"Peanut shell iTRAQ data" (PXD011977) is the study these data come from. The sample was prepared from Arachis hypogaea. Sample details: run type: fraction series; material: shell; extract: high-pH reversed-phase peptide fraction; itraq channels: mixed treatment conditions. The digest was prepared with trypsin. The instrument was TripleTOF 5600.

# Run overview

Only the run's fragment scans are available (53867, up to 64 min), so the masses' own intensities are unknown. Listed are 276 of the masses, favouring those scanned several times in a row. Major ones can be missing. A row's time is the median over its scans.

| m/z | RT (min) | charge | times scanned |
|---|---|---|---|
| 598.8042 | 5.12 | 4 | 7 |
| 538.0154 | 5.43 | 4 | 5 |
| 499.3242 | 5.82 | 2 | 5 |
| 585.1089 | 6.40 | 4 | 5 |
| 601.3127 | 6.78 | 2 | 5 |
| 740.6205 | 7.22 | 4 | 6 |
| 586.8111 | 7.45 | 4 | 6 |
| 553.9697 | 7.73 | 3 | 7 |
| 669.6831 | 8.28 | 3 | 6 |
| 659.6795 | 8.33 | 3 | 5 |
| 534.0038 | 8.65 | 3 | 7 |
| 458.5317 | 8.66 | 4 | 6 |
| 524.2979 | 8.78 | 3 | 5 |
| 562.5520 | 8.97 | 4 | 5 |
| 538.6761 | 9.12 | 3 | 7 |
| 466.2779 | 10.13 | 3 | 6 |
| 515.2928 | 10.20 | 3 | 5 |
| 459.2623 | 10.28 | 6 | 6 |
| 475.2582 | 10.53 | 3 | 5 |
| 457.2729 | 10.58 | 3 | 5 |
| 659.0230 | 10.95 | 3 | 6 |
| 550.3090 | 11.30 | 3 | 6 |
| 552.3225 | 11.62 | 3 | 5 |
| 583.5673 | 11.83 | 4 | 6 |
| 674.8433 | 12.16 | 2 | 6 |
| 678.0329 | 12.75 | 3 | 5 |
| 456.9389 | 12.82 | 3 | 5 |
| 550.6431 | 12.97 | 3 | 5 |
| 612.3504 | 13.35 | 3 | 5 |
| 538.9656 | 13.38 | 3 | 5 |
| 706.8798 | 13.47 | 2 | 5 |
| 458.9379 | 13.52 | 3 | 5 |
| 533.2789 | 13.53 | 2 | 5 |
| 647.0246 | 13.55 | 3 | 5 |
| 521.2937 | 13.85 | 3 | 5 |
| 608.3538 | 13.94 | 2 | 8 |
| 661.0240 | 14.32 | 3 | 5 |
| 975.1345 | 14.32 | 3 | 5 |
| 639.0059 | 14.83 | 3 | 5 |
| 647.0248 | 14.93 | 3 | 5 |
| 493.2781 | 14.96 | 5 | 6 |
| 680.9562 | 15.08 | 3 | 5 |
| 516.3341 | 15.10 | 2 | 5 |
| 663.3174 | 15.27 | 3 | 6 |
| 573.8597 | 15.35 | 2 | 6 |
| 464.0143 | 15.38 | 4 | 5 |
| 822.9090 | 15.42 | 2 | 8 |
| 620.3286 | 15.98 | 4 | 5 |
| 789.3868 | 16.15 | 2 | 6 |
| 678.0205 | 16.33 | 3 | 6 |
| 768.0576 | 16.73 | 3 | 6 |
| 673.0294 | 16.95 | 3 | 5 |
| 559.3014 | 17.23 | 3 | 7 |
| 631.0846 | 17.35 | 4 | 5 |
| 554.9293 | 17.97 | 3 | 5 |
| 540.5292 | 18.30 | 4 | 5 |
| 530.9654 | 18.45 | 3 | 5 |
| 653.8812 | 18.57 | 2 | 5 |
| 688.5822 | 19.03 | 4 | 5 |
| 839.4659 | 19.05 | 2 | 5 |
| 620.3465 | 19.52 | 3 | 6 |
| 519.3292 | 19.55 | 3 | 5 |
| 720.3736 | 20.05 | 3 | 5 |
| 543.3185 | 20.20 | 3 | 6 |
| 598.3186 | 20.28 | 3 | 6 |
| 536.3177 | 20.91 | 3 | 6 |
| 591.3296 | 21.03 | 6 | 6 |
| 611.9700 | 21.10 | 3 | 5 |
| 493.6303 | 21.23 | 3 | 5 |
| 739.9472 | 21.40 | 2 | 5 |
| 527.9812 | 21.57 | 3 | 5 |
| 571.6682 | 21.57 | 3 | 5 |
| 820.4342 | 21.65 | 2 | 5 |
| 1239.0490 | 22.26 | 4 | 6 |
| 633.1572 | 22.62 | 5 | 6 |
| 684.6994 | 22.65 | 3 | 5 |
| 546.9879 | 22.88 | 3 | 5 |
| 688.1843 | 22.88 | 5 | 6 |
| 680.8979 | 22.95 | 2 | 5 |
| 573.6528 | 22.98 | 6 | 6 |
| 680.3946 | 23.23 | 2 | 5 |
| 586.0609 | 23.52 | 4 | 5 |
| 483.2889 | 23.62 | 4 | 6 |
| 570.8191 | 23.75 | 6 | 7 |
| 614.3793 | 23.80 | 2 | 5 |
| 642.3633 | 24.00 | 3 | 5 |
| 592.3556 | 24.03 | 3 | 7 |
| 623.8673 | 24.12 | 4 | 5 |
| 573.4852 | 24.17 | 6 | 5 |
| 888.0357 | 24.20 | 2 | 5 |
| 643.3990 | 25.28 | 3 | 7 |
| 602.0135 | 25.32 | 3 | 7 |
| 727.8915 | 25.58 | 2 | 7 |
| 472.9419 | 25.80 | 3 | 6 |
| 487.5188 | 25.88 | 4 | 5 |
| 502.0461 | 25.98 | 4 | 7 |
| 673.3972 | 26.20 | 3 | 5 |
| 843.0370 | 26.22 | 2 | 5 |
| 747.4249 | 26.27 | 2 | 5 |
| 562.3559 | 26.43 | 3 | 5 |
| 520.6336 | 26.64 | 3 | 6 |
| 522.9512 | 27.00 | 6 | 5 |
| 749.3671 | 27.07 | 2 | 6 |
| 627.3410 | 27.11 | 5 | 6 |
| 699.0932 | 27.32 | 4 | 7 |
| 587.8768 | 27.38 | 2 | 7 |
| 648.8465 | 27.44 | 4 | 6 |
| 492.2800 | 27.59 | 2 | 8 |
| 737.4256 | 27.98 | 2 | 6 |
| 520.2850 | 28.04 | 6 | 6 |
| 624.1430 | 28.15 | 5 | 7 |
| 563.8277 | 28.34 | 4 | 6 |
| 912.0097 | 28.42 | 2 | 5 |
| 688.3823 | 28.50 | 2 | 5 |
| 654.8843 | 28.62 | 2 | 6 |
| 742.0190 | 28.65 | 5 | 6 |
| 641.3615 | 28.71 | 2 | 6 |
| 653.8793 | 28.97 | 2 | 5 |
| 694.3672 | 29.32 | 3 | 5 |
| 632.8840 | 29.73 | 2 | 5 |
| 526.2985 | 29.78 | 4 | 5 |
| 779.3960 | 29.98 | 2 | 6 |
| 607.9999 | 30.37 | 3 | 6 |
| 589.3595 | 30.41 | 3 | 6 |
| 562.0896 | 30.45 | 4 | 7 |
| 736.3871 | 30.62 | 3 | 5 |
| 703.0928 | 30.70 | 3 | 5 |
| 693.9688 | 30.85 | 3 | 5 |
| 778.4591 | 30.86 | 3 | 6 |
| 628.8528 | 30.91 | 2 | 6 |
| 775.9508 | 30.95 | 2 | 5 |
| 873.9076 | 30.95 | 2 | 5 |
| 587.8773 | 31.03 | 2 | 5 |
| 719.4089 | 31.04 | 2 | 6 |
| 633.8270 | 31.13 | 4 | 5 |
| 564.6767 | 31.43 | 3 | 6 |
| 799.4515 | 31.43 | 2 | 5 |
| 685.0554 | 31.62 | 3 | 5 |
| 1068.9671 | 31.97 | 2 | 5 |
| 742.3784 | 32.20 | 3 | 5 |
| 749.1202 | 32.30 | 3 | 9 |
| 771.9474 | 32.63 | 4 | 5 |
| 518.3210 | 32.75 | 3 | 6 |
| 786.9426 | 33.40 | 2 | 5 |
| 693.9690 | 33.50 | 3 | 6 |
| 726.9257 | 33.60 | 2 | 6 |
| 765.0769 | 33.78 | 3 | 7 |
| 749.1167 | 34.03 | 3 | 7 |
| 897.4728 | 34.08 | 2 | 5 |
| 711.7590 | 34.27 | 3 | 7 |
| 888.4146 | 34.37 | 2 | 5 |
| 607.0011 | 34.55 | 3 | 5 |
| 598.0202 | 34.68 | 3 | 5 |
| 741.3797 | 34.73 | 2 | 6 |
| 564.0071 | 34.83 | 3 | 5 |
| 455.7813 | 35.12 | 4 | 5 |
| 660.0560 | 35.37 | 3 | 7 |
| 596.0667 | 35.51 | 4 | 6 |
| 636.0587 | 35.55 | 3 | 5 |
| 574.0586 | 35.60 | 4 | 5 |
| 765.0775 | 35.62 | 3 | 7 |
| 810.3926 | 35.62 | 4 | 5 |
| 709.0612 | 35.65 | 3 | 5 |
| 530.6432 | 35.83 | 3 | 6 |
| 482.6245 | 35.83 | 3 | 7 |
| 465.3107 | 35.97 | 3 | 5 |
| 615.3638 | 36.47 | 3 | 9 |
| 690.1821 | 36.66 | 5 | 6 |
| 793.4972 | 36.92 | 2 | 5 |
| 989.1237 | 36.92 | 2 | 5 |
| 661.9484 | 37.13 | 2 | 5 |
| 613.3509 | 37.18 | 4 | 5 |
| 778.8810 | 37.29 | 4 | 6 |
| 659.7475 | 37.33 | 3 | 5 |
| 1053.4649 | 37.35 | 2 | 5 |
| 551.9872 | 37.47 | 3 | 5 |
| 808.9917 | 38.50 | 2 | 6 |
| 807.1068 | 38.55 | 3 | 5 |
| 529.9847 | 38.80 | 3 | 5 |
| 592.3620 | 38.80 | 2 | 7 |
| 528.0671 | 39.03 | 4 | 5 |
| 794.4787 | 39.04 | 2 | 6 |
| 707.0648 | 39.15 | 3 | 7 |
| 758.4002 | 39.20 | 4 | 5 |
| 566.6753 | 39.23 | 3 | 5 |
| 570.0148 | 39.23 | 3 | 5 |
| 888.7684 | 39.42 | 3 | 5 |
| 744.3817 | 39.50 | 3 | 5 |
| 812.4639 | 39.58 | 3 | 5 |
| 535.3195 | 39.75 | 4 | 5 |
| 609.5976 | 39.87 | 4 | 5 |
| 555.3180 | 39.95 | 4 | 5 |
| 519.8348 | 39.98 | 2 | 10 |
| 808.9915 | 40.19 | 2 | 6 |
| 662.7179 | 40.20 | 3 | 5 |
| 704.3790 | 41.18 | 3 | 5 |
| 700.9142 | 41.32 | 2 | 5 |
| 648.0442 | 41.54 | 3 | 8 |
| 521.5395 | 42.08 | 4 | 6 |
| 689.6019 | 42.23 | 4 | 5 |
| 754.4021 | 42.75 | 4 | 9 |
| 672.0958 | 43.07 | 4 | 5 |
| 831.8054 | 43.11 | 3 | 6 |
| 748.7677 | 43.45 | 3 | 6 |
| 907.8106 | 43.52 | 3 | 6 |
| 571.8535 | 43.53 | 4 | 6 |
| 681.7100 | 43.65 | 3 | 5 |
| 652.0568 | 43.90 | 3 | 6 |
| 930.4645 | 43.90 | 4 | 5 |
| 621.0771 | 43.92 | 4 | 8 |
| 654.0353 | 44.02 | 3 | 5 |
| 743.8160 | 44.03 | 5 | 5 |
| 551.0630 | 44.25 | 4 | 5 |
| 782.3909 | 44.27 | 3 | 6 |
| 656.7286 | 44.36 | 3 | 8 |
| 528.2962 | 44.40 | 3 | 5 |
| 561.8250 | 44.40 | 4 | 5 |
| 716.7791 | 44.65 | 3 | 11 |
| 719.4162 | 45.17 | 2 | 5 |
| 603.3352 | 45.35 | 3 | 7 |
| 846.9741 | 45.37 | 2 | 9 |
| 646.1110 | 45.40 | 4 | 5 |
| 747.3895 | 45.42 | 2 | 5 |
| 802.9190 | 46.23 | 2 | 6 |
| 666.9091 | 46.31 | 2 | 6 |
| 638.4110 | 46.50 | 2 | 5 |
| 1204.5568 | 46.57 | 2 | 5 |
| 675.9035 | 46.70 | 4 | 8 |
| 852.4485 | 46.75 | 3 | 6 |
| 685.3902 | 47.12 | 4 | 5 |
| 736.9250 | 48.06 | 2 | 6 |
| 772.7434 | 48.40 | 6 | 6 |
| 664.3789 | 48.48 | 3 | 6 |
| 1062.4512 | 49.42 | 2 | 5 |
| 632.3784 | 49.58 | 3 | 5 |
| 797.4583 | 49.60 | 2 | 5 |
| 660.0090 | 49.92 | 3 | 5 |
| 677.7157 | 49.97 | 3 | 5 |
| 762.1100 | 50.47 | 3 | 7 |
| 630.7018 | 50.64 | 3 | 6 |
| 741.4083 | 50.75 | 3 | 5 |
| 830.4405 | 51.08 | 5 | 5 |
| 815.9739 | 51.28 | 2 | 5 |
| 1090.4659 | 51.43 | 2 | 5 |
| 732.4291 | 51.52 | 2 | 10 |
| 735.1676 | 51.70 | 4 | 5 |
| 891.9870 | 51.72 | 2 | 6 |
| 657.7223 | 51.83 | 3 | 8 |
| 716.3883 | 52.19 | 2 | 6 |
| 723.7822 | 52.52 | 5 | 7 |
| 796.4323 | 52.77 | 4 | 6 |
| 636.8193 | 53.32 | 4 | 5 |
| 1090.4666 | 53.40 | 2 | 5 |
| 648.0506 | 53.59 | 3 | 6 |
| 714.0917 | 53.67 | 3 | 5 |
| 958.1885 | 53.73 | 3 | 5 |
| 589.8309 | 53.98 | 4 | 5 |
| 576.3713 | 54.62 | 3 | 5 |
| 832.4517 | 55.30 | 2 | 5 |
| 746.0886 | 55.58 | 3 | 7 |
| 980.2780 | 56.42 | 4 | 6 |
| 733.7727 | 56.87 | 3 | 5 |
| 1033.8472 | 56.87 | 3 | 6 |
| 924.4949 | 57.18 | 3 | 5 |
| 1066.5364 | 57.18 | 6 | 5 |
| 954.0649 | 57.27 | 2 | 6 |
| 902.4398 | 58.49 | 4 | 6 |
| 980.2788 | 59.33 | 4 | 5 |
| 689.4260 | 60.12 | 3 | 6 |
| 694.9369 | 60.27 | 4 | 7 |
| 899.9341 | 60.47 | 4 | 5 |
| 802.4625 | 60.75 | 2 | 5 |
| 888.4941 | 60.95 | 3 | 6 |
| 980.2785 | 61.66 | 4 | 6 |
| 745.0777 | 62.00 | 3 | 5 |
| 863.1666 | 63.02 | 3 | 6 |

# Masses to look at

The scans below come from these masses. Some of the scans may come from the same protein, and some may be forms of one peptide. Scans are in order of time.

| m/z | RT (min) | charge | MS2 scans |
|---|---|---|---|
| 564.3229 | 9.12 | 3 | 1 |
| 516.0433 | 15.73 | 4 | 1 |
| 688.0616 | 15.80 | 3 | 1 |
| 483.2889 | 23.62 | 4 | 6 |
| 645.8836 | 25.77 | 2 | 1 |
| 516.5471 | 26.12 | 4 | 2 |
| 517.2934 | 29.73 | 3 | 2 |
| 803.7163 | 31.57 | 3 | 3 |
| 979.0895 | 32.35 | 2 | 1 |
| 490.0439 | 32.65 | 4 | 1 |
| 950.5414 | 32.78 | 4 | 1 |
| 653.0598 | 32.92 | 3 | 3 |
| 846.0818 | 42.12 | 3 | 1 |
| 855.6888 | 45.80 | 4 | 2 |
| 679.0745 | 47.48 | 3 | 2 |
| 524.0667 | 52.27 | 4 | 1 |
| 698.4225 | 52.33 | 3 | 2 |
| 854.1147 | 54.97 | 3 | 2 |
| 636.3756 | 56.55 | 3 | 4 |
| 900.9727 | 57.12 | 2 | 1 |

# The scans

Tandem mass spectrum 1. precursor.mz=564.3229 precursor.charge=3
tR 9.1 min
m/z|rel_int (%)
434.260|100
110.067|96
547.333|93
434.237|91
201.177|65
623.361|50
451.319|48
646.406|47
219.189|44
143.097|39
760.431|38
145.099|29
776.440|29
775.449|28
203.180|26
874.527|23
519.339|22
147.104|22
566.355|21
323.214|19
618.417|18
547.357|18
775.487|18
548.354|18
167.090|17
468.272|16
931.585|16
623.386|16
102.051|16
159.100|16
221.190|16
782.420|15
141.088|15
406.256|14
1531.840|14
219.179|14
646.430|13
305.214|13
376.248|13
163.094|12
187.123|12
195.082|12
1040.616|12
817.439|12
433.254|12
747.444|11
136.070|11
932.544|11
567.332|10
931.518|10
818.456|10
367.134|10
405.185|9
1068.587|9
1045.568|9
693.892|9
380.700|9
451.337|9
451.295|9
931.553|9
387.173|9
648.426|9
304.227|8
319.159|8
Labelled peaks: 451.319 (y1 +K(itraq8)) | 566.355 (y2 +D) | 623.361 (y3 +G) | 760.431 (y4 +H) | 817.439 (y5 +G) | 1045.568 (y7 +EV) | 434.260 (b1 +(itraq8)-E) | 547.333 (b2 +L) | 646.406 (b3 +V) | 775.449 (b4 +E) | 874.527 (b5 +V) | 931.553 (b6 +G) | 1068.587 (b7 +H) | 406.256 (a1) | 519.339 (a2) | 618.417 (a3) | 367.134 (internal-GHGD) | 305.214 (cleaved tag)
What it could be:
* (itraq8)-ELVEVGHGDK(itraq8) [0.99]

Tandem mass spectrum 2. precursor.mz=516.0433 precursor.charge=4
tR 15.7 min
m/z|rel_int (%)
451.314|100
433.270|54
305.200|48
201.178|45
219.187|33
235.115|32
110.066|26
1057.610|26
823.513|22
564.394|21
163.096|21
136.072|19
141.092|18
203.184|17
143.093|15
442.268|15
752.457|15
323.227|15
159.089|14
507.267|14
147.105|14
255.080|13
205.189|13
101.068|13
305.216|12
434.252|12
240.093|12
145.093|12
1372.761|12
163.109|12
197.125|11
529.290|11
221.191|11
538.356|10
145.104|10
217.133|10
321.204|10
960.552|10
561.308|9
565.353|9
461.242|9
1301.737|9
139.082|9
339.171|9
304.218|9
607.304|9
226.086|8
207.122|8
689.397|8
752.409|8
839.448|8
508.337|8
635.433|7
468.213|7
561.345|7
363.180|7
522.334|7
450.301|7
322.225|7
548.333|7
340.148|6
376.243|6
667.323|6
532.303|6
Labelled peaks: 451.314 (y1 +K(itraq8)) | 564.394 (y2 +L) | 752.457 (y4 +GM) | 823.513 (y5 +A) | 960.552 (y6 +H) | 1057.610 (y7 +P) | 1301.737 (y9 +ML) | 1372.761 (y10 +A) | 433.270 (b1 +(itraq8)-Q) | 689.397 (b3 +QQ)
What it could be:
* (itraq8)-QQQAMLPHAGMLK(itraq8) [0.99]

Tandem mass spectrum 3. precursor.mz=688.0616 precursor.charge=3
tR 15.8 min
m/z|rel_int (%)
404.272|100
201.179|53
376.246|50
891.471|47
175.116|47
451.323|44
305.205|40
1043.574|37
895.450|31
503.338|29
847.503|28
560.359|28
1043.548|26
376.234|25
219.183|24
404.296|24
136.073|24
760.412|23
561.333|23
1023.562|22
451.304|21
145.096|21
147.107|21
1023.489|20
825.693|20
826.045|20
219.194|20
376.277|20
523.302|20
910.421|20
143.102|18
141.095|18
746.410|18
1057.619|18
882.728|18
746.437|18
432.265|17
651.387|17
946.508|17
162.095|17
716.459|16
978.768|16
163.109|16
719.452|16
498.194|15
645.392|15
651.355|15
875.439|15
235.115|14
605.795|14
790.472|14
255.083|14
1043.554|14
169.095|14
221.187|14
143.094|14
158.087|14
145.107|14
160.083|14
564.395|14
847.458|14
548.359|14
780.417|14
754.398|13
Labelled peaks: 451.323 (y1 +K(itraq8)) | 564.395 (y2 +L) | 1057.619 (y7) | 651.387 (y9++ +ML) | 561.333 (b2 +(itraq8)-QQ) | 891.471 (b5 +QAM)
What it could be:
* (itraq8)-QQQAMLPHAGMLK(itraq8) at M+1 [0.65]

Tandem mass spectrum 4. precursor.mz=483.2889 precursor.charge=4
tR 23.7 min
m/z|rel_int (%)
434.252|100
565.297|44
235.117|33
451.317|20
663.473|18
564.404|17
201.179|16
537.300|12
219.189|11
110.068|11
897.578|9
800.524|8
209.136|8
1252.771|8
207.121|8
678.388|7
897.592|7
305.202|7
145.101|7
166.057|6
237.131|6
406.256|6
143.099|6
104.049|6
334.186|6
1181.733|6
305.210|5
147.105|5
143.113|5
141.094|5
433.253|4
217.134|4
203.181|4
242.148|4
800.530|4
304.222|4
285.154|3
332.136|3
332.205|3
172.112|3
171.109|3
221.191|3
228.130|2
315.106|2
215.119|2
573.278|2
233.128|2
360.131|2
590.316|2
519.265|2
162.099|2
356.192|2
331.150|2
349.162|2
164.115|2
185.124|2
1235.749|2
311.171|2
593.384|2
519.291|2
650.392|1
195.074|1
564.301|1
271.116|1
Labelled peaks: 451.317 (y1 +K(itraq8)) | 564.404 (y2 +I) | 663.473 (y3 +V) | 800.530 (y4 +H) | 897.578 (y5 +P) | 1181.733 (y8 +GLN) | 1252.771 (y9 +A) | 434.252 (b1 +(itraq8)-E) | 565.297 (b2 +M) | 678.388 (b3 +I) | 1235.749 (y9-NH3) | 406.256 (a1) | 537.300 (a2) | 650.392 (a3) | 285.154 (internal-GLN) | 334.186 (internal-PHV) | 349.162 (internal-NPH) | 356.192 (internal-AGLN)
What it could be:
* (itraq8)-EMIAGLNPHVIK(itraq8) [0.99]

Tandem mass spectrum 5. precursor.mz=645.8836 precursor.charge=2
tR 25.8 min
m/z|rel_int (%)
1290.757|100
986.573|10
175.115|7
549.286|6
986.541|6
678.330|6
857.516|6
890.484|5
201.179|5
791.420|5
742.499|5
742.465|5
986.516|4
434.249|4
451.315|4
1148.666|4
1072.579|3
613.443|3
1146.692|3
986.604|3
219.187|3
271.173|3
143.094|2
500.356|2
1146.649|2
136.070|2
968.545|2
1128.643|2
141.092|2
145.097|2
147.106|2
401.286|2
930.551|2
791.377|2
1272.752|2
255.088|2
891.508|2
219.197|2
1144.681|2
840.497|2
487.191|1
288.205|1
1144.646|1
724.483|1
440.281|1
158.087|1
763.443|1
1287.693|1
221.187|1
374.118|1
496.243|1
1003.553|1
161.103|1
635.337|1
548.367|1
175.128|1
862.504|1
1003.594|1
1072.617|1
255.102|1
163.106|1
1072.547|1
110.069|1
Labelled peaks: 288.205 (y2 +LR) | 401.286 (y3 +I) | 500.356 (y4 +V) | 613.443 (y5 +L) | 742.499 (y6 +E) | 857.516 (y7 +D) | 549.286 (b2 +(itraq8)-ED) | 678.330 (b3 +E) | 791.420 (b4 +L) | 890.484 (b5 +V) | 1003.553 (b6 +I) | 271.173 (y2-NH3) | 724.483 (y6-H2O) | 840.497 (y7-NH3) | 1290.757 (parent)
What it could be:
* (itraq8)-EDELVILR [0.99]

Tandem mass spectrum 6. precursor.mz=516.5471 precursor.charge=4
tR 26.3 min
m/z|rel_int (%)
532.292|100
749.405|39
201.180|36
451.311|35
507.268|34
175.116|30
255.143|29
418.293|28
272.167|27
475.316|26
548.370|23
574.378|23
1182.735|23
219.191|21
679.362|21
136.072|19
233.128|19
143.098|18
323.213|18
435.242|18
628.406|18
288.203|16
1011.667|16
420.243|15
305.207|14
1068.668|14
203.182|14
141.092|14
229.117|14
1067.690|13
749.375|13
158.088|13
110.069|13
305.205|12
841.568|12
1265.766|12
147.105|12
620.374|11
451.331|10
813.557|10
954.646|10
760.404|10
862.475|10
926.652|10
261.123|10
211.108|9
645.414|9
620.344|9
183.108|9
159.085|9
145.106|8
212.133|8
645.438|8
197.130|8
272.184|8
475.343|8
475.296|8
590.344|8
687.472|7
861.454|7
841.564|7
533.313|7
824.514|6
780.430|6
Labelled peaks: 175.116 (y1 +R) | 272.167 (y2 +P) | 435.242 (y3 +Y) | 532.292 (y4 +P) | 679.362 (y5 +F) | 418.293 (b1 +(itraq8)-L) | 645.438 (b3 +AR) | 841.564 (b5 +PV) | 954.646 (b6 +L) | 1011.667 (b7 +G) | 1068.668 (b8 +G) | 1182.735 (b9 +N) | 255.143 (y2-NH3) | 628.406 (b3-NH3) | 1265.766 (b10-H2O) | 926.652 (a6)
What it could be:
* (itraq8)-LARPVLGGNTTFPYPR [0.99]

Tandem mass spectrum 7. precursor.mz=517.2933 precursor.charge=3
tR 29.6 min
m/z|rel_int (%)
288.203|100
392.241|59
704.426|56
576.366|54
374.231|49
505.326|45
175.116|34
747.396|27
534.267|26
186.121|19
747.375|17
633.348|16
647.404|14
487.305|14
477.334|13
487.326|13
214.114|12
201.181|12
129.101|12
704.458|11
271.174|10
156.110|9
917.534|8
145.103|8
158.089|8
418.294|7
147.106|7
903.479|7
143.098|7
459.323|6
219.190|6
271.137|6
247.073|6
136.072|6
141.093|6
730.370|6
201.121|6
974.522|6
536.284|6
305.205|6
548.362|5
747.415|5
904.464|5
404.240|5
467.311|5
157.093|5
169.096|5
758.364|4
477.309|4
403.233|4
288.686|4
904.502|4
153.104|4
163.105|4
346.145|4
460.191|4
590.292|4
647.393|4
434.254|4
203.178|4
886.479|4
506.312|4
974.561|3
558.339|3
Labelled peaks: 175.116 (y1 +R) | 288.203 (y2 +L) | 403.233 (y3 +D) | 534.267 (y4 +M) | 633.348 (y5 +V) | 747.375 (y6 +N) | 903.479 (y8 +GV) | 974.522 (y9 +A) | 392.241 (b1 +(itraq8)-S) | 505.326 (b2 +I) | 576.366 (b3 +A) | 647.404 (b4 +A) | 704.426 (b5 +G) | 917.534 (b7 +VN) | 271.174 (y2-NH3) | 487.326 (b2-H2O) | 477.334 (a2) | 548.362 (a3) | 247.073 (internal-MD) | 346.145 (internal-VMD)
What it could be:
* (itraq8)-SIAAGVNVMDLR [0.99]

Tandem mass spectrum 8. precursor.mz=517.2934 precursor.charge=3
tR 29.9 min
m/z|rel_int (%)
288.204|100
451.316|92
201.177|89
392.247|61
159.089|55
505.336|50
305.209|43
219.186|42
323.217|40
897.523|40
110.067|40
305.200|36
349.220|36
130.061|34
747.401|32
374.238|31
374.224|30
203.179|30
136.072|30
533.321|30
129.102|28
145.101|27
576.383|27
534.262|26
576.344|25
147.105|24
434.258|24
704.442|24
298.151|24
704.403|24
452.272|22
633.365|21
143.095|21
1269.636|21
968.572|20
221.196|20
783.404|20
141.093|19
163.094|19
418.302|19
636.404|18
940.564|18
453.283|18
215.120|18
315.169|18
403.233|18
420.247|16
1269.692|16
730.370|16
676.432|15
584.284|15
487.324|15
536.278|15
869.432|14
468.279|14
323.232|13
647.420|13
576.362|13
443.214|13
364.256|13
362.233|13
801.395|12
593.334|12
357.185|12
The same precursor as scan 7 and at about the same time. The peaks in common include scan 7's b1, b2, b3, y2, y3 and y4.
Labelled peaks: 288.204 (y2 +LR) | 403.233 (y3 +D) | 534.262 (y4 +M) | 392.247 (b1 +(itraq8)-S) | 505.336 (b2 +I) | 576.362 (b3 +A) | 487.324 (b2-H2O) | 364.256 (a1)
What it could be:
* (itraq8)-SIAAGVNVMDLR [0.95]

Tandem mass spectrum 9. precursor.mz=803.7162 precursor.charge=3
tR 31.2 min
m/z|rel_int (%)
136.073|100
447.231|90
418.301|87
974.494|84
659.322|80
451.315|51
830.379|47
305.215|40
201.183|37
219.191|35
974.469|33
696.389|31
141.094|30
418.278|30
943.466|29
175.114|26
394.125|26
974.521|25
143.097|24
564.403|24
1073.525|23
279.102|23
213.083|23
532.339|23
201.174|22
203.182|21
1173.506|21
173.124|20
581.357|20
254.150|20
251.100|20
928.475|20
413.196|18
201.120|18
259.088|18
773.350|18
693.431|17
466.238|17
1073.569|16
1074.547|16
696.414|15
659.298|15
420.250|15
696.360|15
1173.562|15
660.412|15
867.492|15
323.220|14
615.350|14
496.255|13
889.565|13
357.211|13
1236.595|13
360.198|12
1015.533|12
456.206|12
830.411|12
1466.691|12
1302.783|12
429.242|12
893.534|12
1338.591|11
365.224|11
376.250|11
Labelled peaks: 360.198 (y3 +NAR) | 447.231 (y4 +S) | 659.322 (y6 +PD) | 773.350 (y7 +N) | 830.379 (y8 +G) | 943.466 (y9 +L) | 1173.506 (y11 +N(deam)D) | 418.301 (b1 +(itraq8)-I) | 581.357 (b2 +Y) | 696.389 (b3 +D) | 974.469 (b5 +YD) | 1073.525 (b6 +V) | 1236.595 (b7 +Y) | 1466.691 (b9 +N(deam)D) | 394.125 (internal-DYD) | 136.073 (imm(Y)) | 305.215 (cleaved tag)
What it could be:
* (itraq8)-IYDYDVYN(deam)DLGNPDSNAR [0.80]
* (itraq8)-IYDYDVYNDLGNPDSNAR at M+1 [0.15]
Either deamidation, or the instrument picked a heavier isotope.

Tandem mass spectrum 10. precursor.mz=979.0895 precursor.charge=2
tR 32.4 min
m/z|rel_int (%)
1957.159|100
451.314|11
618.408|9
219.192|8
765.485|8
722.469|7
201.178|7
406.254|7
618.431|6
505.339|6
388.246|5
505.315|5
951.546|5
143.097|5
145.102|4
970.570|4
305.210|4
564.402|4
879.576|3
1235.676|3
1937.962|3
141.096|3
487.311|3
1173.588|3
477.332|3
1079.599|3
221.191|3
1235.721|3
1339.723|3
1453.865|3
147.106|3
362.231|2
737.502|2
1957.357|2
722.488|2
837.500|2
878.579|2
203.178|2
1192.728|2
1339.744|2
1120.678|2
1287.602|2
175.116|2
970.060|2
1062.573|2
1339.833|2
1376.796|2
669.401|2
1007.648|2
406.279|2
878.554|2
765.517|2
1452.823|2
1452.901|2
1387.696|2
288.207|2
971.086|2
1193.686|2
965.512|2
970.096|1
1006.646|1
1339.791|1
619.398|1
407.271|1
Labelled peaks: 451.314 (y1 +K(itraq8)) | 564.402 (y2 +L) | 722.469 (y4 +GT) | 837.500 (y5 +D) | 951.546 (y6 +N) | 1079.599 (y7 +Q) | 1339.744 (y9 +FL) | 1452.823 (y10 +L) | 406.254 (b1 +(itraq8)-T) | 618.408 (b3 +VL) | 765.485 (b4 +F) | 878.554 (b5 +L) | 1120.678 (b7 +QN) | 1235.676 (b8 +D) | 1062.573 (y7-NH3) | 487.311 (b2-H2O) | 477.332 (a2) | 970.060 (parent-H2O++) | 970.570 (parent-NH3++) | 1957.159 (parent) | 305.210 (cleaved tag)
What it could be:
* (itraq8)-TVLFLQNDGTLK(itraq8) [0.99]

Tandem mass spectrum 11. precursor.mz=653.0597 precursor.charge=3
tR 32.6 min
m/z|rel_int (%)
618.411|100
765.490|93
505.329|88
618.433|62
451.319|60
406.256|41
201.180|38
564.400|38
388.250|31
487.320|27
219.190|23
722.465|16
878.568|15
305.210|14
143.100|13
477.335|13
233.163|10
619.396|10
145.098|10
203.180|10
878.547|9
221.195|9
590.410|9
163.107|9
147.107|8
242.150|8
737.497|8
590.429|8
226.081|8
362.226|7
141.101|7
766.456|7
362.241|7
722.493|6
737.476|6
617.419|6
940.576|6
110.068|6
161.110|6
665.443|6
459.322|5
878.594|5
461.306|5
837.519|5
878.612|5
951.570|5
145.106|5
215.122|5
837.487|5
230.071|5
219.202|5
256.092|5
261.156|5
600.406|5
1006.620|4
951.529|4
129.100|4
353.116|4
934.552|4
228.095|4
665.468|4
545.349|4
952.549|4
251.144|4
Same neutral mass as scan 10, in a different charge state and at about the same time. The peaks in common include that scan's b3, b4, b5, y1, y2, y4, y5 and y6.
Labelled peaks: 451.319 (y1 +K(itraq8)) | 564.400 (y2 +L) | 665.443 (y3 +T) | 722.465 (y4 +G) | 837.487 (y5 +D) | 951.529 (y6 +N) | 406.256 (b1 +(itraq8)-T) | 505.329 (b2 +V) | 618.411 (b3 +L) | 765.490 (b4 +F) | 878.568 (b5 +L) | 1006.620 (b6 +Q) | 487.320 (b2-H2O) | 600.406 (b3-H2O) | 477.335 (a2) | 590.410 (a3) | 242.150 (internal-LQ) | 305.210 (cleaved tag)
What it could be:
* (itraq8)-TVLFLQNDGTLK(itraq8) [0.99]

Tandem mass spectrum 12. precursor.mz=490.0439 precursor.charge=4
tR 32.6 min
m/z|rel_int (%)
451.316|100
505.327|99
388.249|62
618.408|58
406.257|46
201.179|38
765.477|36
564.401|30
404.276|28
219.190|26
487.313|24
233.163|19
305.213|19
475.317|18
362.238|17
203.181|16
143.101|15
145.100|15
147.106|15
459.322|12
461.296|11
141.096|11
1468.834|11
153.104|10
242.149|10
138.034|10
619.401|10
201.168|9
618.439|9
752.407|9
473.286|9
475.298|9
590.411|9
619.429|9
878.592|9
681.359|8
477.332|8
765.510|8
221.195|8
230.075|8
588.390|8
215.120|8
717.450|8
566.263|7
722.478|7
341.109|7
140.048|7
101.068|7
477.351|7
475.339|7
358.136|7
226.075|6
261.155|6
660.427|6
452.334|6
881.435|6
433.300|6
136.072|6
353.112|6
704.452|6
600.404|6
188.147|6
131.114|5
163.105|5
The same neutral mass as scan 11, in a different charge state and at about the same time. Shared peaks include that scan's b1, b2, b3, b4, y1, y2 and y4.
Labelled peaks: 451.316 (y1 +K(itraq8)) | 564.401 (y2 +L) | 722.478 (y4 +GT) | 406.257 (b1 +(itraq8)-T) | 505.327 (b2 +V) | 618.408 (b3 +L) | 765.477 (b4 +F) | 704.452 (y4-H2O) | 487.313 (b2-H2O) | 600.404 (b3-H2O) | 477.332 (a2) | 590.411 (a3) | 230.075 (internal-ND) | 242.149 (internal-LQ) | 358.136 (internal-QND) | 305.213 (cleaved tag)
What it could be:
* (itraq8)-TVLFLQNDGTLK(itraq8) [0.99]

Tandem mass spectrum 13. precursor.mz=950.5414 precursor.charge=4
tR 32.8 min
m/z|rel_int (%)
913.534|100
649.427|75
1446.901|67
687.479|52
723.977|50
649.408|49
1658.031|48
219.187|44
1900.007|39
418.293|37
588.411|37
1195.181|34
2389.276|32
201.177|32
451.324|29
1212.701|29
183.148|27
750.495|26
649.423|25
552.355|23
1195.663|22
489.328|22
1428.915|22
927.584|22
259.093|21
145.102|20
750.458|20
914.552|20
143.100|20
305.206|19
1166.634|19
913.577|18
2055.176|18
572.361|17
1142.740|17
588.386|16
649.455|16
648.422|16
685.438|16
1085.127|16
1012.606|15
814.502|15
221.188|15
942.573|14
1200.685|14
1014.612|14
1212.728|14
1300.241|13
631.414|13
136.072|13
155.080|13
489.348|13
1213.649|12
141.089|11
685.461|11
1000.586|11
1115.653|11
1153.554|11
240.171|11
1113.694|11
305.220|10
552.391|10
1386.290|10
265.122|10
Labelled peaks: 451.324 (y1 +K(itraq8)) | 552.355 (y2 +T) | 649.423 (y3 +P) | 750.458 (y4 +T) | 913.534 (y5 +Y) | 1012.606 (y6 +V) | 1200.685 (y8 +ST) | 572.361 (b3 +(itraq8)-PVA) | 685.461 (b4 +I) | 814.502 (b5 +E) | 927.584 (b6 +L) | 1014.612 (b7 +S) | 1446.901 (b8 +K(itraq8)) | 723.977 (b8++) | 1658.031 (b10 +PN) | 2055.176 (b14) | 1085.127 (b15++ +N) | 1166.634 (b16++ +Y) | 2389.276 (b17 +G) | 1195.181 (b17++) | 1300.241 (b19++ +PI) | 631.414 (y3-H2O) | 1900.007 (y15-NH3) | 1428.915 (b8-H2O)
What it could be:
* (itraq8)-PVAIELSK(itraq8)PNPQGDNYGPISTVYTPTK(itraq8) [0.99]

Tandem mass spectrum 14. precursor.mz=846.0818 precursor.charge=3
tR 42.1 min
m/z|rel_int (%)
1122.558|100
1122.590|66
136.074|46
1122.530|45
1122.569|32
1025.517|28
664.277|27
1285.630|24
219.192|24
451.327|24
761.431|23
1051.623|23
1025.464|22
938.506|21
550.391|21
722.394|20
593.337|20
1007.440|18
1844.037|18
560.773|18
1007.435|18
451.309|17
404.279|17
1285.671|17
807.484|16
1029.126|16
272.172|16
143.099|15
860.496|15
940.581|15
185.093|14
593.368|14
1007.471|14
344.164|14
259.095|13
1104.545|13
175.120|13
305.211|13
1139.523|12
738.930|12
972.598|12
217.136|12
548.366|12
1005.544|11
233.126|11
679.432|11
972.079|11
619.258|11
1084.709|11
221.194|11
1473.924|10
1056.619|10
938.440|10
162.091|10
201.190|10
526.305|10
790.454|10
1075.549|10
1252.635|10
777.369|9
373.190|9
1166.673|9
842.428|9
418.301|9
Labelled peaks: 175.120 (y1 +R) | 593.337 (y5) | 722.394 (y6 +E) | 938.440 (y8 +SE) | 1122.530 (y10 +PS) | 1285.630 (y11 +Y) | 664.277 (b6) | 1007.471 (y9-H2O) | 1104.545 (y10-H2O) | 1007.435 (b9-H2O) | 136.074 (imm(Y))
What it could be:
* YGPAQM(ox)PYTLLYPSSEEGLTFR [0.70]
* YGP(ox)AQMPYTLLYPSSEEGLTFR [0.10]
The fragments leave the site open.

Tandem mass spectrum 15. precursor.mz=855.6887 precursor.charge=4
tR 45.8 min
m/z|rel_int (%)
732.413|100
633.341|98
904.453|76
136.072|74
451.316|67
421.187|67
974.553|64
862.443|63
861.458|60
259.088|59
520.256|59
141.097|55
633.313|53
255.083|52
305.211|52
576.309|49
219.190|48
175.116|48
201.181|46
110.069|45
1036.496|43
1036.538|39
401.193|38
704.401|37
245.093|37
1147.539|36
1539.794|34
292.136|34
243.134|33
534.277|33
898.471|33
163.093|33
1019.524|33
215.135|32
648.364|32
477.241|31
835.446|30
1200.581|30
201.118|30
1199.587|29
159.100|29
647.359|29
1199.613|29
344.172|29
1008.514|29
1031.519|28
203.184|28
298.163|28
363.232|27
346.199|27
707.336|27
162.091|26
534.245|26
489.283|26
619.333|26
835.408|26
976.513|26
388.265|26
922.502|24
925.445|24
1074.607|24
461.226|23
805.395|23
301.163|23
Labelled peaks: 175.116 (y1 +R) | 489.283 (y4 +NVT) | 576.309 (y5 +S) | 633.341 (y6 +G) | 732.413 (y7 +V) | 861.458 (y8 +E) | 862.443 (y16++) | 534.277 (b2 +(itraq8)-ND) | 647.359 (b3 +L) | 704.401 (b4 +G) | 1036.496 (b7 +MSN) | 1199.587 (b8 +Y) | 904.453 (b6-H2O) | 1008.514 (a7) | 421.187 (internal-PGHE) | 520.256 (internal-PGHEV) | 110.069 (imm(H)) | 305.211 (cleaved tag) | 1200.581 (b8 isotope)
What it could be:
* (itraq8)-NDLGMSNYPM(ox)VPGHEVVGEVLEVGSNVTR [0.85]

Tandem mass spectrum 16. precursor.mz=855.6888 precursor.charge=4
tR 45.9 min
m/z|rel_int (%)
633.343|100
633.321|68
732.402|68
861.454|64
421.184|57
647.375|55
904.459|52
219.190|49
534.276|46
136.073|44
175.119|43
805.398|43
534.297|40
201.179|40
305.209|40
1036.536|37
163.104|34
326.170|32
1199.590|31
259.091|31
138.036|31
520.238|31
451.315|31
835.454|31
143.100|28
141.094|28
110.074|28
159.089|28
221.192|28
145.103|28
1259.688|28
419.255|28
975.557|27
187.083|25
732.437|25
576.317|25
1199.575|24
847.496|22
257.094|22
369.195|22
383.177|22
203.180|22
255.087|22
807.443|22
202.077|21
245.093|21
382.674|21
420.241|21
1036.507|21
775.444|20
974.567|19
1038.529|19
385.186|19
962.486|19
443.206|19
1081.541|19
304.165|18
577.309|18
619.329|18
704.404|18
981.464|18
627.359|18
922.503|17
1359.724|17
The same precursor as scan 15 and at about the same time. Shared peaks include that scan's b2, b3, b7, b8, y1, y5, y7 and y8.
Labelled peaks: 175.119 (y1 +R) | 576.317 (y5) | 633.321 (y6 +G) | 732.402 (y7 +V) | 861.454 (y8 +E) | 419.255 (b1 +(itraq8)-N) | 534.276 (b2 +D) | 647.375 (b3 +L) | 1036.507 (b7) | 1199.575 (b8 +Y) | 904.459 (b6-H2O) | 421.184 (internal-PGHE) | 110.074 (imm(H))
What it could be:
* (itraq8)-NDLGMSNYPM(ox)VPGHEVVGEVLEVGSNVTR [0.85]

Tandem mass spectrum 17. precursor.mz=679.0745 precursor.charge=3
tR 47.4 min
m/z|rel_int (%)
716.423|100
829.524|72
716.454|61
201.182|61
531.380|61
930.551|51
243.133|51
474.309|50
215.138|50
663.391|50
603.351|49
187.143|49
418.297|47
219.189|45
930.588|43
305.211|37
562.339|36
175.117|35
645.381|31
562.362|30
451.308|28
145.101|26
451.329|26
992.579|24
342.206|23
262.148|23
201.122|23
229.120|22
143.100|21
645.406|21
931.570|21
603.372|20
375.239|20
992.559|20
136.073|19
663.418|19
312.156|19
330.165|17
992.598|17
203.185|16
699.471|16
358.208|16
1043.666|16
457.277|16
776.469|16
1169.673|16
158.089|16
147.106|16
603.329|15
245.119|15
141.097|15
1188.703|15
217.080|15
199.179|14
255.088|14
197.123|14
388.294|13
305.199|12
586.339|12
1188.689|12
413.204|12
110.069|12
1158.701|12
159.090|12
Labelled peaks: 175.117 (y1 +R) | 262.148 (y2 +S) | 375.239 (y3 +L) | 474.309 (y4 +V) | 603.351 (y5 +E) | 716.423 (y6 +I) | 829.524 (y7 +I) | 930.551 (y8 +T) | 1043.666 (y9 +L) | 663.391 (b3 +K(itraq8)ET) | 776.469 (b4 +L) | 992.559 (b6 +TD) | 358.208 (y3-NH3) | 457.277 (y4-NH3) | 645.381 (b3-H2O) | 1188.689 (b8-H2O) | 312.156 (internal-LTD-H2O) | 330.165 (internal-LTD) | 305.211 (cleaved tag)
What it could be:
* K(itraq8)ETLTDLTIIEVLSR [0.99]

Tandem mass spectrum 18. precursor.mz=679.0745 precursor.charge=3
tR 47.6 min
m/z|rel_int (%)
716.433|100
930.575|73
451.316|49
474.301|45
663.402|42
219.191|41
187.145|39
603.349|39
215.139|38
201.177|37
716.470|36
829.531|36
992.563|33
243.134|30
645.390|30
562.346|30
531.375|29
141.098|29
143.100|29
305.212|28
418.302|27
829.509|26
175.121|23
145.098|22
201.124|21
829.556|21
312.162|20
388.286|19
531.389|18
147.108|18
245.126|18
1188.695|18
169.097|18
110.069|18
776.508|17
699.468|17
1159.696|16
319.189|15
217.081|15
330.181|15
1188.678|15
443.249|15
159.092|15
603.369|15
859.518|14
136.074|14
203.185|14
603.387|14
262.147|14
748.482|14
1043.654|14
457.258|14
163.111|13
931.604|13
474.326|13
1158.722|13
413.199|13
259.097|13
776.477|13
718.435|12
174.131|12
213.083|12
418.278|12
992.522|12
The same precursor as scan 17 and at about the same time. Shared peaks include scan 17's b6, y1, y2, y4, y5, y6, y7 and y9.
Labelled peaks: 175.121 (y1 +R) | 262.147 (y2 +S) | 474.301 (y4 +VL) | 603.349 (y5 +E) | 716.433 (y6 +I) | 829.509 (y7 +I) | 930.575 (y8 +T) | 1043.654 (y9 +L) | 562.346 (b2 +K(itraq8)E) | 663.402 (b3 +T) | 776.477 (b4 +L) | 992.563 (b6 +TD) | 245.126 (y2-NH3) | 645.390 (b3-H2O) | 859.518 (b5-H2O) | 1188.678 (b8-H2O) | 443.249 (internal-LTDL) | 305.212 (cleaved tag)
What it could be:
* K(itraq8)ETLTDLTIIEVLSR [0.99]

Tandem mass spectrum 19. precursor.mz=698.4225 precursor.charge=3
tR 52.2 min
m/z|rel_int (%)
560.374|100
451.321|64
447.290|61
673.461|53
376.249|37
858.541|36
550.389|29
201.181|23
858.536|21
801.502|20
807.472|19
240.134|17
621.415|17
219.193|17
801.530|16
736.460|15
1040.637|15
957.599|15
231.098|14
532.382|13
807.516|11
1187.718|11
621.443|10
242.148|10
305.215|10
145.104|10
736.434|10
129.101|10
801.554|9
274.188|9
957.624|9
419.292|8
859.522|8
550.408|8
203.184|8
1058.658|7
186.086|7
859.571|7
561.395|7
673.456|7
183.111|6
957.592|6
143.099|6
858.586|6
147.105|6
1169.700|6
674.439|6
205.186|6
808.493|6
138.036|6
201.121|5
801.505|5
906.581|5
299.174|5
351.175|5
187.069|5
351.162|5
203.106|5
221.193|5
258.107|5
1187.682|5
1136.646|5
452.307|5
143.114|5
Labelled peaks: 451.321 (y1 +K(itraq8)) | 550.389 (y2 +V) | 621.415 (y3 +A) | 736.460 (y4 +D) | 807.472 (y5 +A) | 1136.646 (y8 +TEV) | 376.249 (b1 +(itraq8)-A) | 447.290 (b2 +A) | 560.374 (b3 +I) | 673.456 (b4 +L) | 801.505 (b5 +Q) | 858.536 (b6 +G) | 957.599 (b7 +V) | 1058.658 (b8 +T) | 1187.682 (b9 +E) | 1040.637 (b8-H2O) | 1169.700 (b9-H2O) | 419.292 (a2) | 532.382 (a3) | 186.086 (internal-QG) | 231.098 (internal-TE) | 258.107 (internal-ADA) | 305.215 (cleaved tag)
What it could be:
* (itraq8)-AAILQGVTEVADAVK(itraq8) [0.99]

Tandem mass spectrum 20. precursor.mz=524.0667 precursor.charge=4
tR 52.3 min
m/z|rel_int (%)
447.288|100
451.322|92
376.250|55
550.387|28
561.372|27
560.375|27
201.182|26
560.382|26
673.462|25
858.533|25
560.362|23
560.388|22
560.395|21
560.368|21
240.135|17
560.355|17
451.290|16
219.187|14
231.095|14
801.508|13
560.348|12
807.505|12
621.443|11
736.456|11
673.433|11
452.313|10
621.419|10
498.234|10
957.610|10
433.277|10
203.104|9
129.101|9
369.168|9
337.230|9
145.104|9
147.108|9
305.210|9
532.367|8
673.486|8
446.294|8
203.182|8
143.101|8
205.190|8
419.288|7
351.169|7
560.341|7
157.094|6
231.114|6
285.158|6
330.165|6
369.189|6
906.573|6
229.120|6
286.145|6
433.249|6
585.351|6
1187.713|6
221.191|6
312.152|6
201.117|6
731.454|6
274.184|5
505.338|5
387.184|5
The same neutral mass as scan 19, in a different charge state and at about the same time. The peaks in common include scan 19's b4, b5, b6, b7, y1, y2, y3 and y4.
Labelled peaks: 451.322 (y1 +K(itraq8)) | 550.387 (y2 +V) | 621.419 (y3 +A) | 736.456 (y4 +D) | 906.573 (y6 +VA) | 376.250 (b1 +(itraq8)-A) | 447.288 (b2 +A) | 560.368 (b3 +I) | 673.462 (b4 +L) | 801.508 (b5 +Q) | 858.533 (b6 +G) | 957.610 (b7 +V) | 1187.713 (b9 +TE) | 419.288 (a2) | 532.367 (a3) | 229.120 (internal-EV) | 285.158 (internal-QGV) | 330.165 (internal-VTE)
What it could be:
* (itraq8)-AAILQGVTEVADAVK(itraq8) [0.99]

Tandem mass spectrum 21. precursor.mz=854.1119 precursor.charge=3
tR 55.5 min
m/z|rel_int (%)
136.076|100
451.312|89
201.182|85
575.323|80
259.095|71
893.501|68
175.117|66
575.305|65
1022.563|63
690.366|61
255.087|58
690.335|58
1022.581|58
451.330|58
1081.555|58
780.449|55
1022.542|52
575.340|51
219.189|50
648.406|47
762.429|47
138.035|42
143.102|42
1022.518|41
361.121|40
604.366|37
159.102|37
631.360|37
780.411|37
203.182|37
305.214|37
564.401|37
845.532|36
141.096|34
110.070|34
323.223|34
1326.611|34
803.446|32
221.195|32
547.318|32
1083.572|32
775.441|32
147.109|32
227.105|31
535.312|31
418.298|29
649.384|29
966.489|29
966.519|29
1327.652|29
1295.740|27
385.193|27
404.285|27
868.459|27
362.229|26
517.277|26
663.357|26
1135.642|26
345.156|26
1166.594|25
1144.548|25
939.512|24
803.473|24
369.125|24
Labelled peaks: 175.117 (y1 +R) | 575.323 (y5) | 690.335 (y6 +N(deam)) | 966.489 (y8 +YI) | 1326.611 (y11 +NMD) | 362.229 (b1 +(itraq8)-G) | 649.384 (b4 +LSS) | 780.411 (b5 +M) | 893.501 (b6 +I) | 1022.542 (b7 +E) | 1135.642 (b8 +I) | 631.360 (b4-H2O) | 345.156 (internal-VNM) | 136.076 (imm(Y))
What it could be:
* (itraq8)-GLSSMIEIVNMDYIN(deam)TAVER [0.98]

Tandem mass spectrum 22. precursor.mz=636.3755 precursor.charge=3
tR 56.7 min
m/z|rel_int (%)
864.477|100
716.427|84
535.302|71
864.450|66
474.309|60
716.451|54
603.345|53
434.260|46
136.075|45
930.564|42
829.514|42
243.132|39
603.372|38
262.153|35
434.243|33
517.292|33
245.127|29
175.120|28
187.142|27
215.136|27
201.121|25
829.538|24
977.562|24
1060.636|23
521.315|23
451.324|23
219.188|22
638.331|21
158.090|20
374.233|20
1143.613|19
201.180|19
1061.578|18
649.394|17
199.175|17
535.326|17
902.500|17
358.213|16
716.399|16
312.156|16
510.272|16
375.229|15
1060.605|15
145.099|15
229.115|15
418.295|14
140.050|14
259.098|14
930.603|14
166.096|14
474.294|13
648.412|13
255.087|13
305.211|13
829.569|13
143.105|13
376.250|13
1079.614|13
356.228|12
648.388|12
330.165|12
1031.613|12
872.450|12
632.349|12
Relative to scan 17, the neutral mass is about 128.10 Da lighter. Shared peaks include that scan's y1, y2, y3, y4, y5, y6, y7 and y8. Shifted by that mass: that scan's b3 to 535.302 (b2 here), b4 to 648.388 (b3 here), b6 to 864.450 (b5 here).
Labelled peaks: 175.120 (y1 +R) | 262.153 (y2 +S) | 375.229 (y3 +L) | 474.309 (y4 +V) | 603.345 (y5 +E) | 716.427 (y6 +I) | 829.514 (y7 +I) | 930.564 (y8 +T) | 434.260 (b1 +(itraq8)-E) | 535.302 (b2 +T) | 648.388 (b3 +L) | 864.450 (b5 +TD) | 977.562 (b6 +L) | 158.090 (y1-NH3) | 245.127 (y2-NH3) | 358.213 (y3-NH3) | 517.292 (b2-H2O) | 312.156 (internal-LTD-H2O) | 330.165 (internal-LTD) | 305.211 (cleaved tag)
What it could be:
* (itraq8)-ETLTDLTIIEVLSR [0.99]

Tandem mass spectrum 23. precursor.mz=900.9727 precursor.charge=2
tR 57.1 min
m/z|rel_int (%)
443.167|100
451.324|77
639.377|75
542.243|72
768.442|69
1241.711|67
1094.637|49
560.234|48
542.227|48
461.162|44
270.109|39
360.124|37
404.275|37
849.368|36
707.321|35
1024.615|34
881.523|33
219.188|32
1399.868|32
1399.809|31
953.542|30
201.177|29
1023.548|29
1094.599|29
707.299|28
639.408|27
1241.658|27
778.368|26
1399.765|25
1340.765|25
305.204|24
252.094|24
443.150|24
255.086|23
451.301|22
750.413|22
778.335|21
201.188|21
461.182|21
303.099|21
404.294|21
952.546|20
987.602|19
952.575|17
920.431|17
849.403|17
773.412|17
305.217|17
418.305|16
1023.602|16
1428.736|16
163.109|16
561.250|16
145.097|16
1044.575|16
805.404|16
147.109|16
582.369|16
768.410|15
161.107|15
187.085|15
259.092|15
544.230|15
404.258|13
Labelled peaks: 451.324 (y1 +K(itraq8)) | 582.369 (y2 +M) | 639.377 (y3 +G) | 768.410 (y4 +E) | 881.523 (y5 +L) | 952.546 (y6 +A) | 1094.637 (y8 +AA) | 1241.711 (y9 +F) | 1340.765 (y10 +V) | 303.099 (b2 +(ac)-ME) | 360.124 (b3 +G) | 461.162 (b4 +T) | 560.234 (b5 +V) | 707.299 (b6 +F) | 778.335 (b7 +A) | 849.368 (b8 +A) | 920.431 (b9 +A) | 750.413 (y4-H2O) | 443.167 (b4-H2O) | 542.227 (b5-H2O)
What it could be:
* (ac)-MEGTVFAAALEGMK(itraq8) [0.99]

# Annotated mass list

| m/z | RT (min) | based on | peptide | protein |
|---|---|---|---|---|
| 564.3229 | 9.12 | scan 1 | (itraq8)-ELVEVGHGDK(itraq8) | Lipoxygenase (A0A444XH89) |
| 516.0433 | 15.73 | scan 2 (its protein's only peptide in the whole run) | (itraq8)-QQQAMLPHAGMLK(itraq8) | RRM domain-containing protein (A0A444YX85) (rests on one peptide) |
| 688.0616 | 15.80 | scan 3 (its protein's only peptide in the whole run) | (itraq8)-QQQAMLPHAGMLK(itraq8) at M+1 (uncertain) | RRM domain-containing protein (A0A444YX85), if the peptide is right (rests on one peptide) |
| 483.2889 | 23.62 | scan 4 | (itraq8)-EMIAGLNPHVIK(itraq8) | Lipoxygenase (A0A444XH89) |
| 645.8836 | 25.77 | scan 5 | (itraq8)-EDELVILR | Lipoxygenase (A0A444XH89) |
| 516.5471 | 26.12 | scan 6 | (itraq8)-LARPVLGGNTTFPYPR | Lipoxygenase (A0A444XH89) |
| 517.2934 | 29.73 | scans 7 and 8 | (itraq8)-SIAAGVNVMDLR | Chaperonin CPN60-like 2 (A0A444XD96) |
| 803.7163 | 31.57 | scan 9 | (itraq8)-IYDYDVYN(deam)DLGNPDSNAR (uncertain) | Lipoxygenase (A0A444XH89) |
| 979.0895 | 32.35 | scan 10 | (itraq8)-TVLFLQNDGTLK(itraq8) | Lipoxygenase (A0A444XH89) |
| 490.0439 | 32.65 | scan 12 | (itraq8)-TVLFLQNDGTLK(itraq8) | Lipoxygenase (A0A444XH89) |
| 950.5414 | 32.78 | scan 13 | (itraq8)-PVAIELSK(itraq8)PNPQGDNYGPISTVYTPTK(itraq8) | Lipoxygenase (A0A444XH89) |
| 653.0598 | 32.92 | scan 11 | (itraq8)-TVLFLQNDGTLK(itraq8) | Lipoxygenase (A0A444XH89) |
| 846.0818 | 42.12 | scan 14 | YGPAQM(ox)PYTLLYPSSEEGLTFR (uncertain) | Lipoxygenase (A0A444XH89), if the peptide is right |
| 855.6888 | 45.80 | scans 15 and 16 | (itraq8)-NDLGMSNYPM(ox)VPGHEVVGEVLEVGSNVTR | Putative cinnamyl alcohol dehydrogenase (A0A444XVB0) |
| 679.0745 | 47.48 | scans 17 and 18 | K(itraq8)ETLTDLTIIEVLSR | Lipoxygenase (A0A444XH89) |
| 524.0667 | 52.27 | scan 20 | (itraq8)-AAILQGVTEVADAVK(itraq8) | Chaperonin CPN60-like 2 (A0A444XD96) |
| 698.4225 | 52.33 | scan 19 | (itraq8)-AAILQGVTEVADAVK(itraq8) | Chaperonin CPN60-like 2 (A0A444XD96) |
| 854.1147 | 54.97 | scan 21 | (itraq8)-GLSSMIEIVNMDYIN(deam)TAVER | Putative cinnamyl alcohol dehydrogenase (A0A444XVB0) |
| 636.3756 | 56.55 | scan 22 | (itraq8)-ETLTDLTIIEVLSR | Lipoxygenase (A0A444XH89) |
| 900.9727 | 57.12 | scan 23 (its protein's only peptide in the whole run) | (ac)-MEGTVFAAALEGMK(itraq8) | Glycolipid transfer protein domain-containing protein (A0A445BI27) (rests on one peptide) |

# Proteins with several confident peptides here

- Scans 1, 4, 5, 6, 9, 10, 11, 12, 13, 17, 18 and 22: 9 peptides of Lipoxygenase (Ahy_B09g095845, A0A444XH89). These scans cover residues 191-198, 211-244, 376-387, 461-499, 679-688 and 770-784 of its 867 residues. Scan 14 may belong here too.
- Scans 7, 8, 19 and 20: 2 peptides of Chaperonin CPN60-like 2 (Ahy_B09g095227, A0A444XD96). These scans cover residues 44-58 and 136-147 of its 574 residues.
- Scans 15, 16 and 21: 2 peptides of Putative cinnamyl alcohol dehydrogenase (Ahy_B09g099967, A0A444XVB0). These scans cover residues 56-84 and 317-336 of its 357 residues.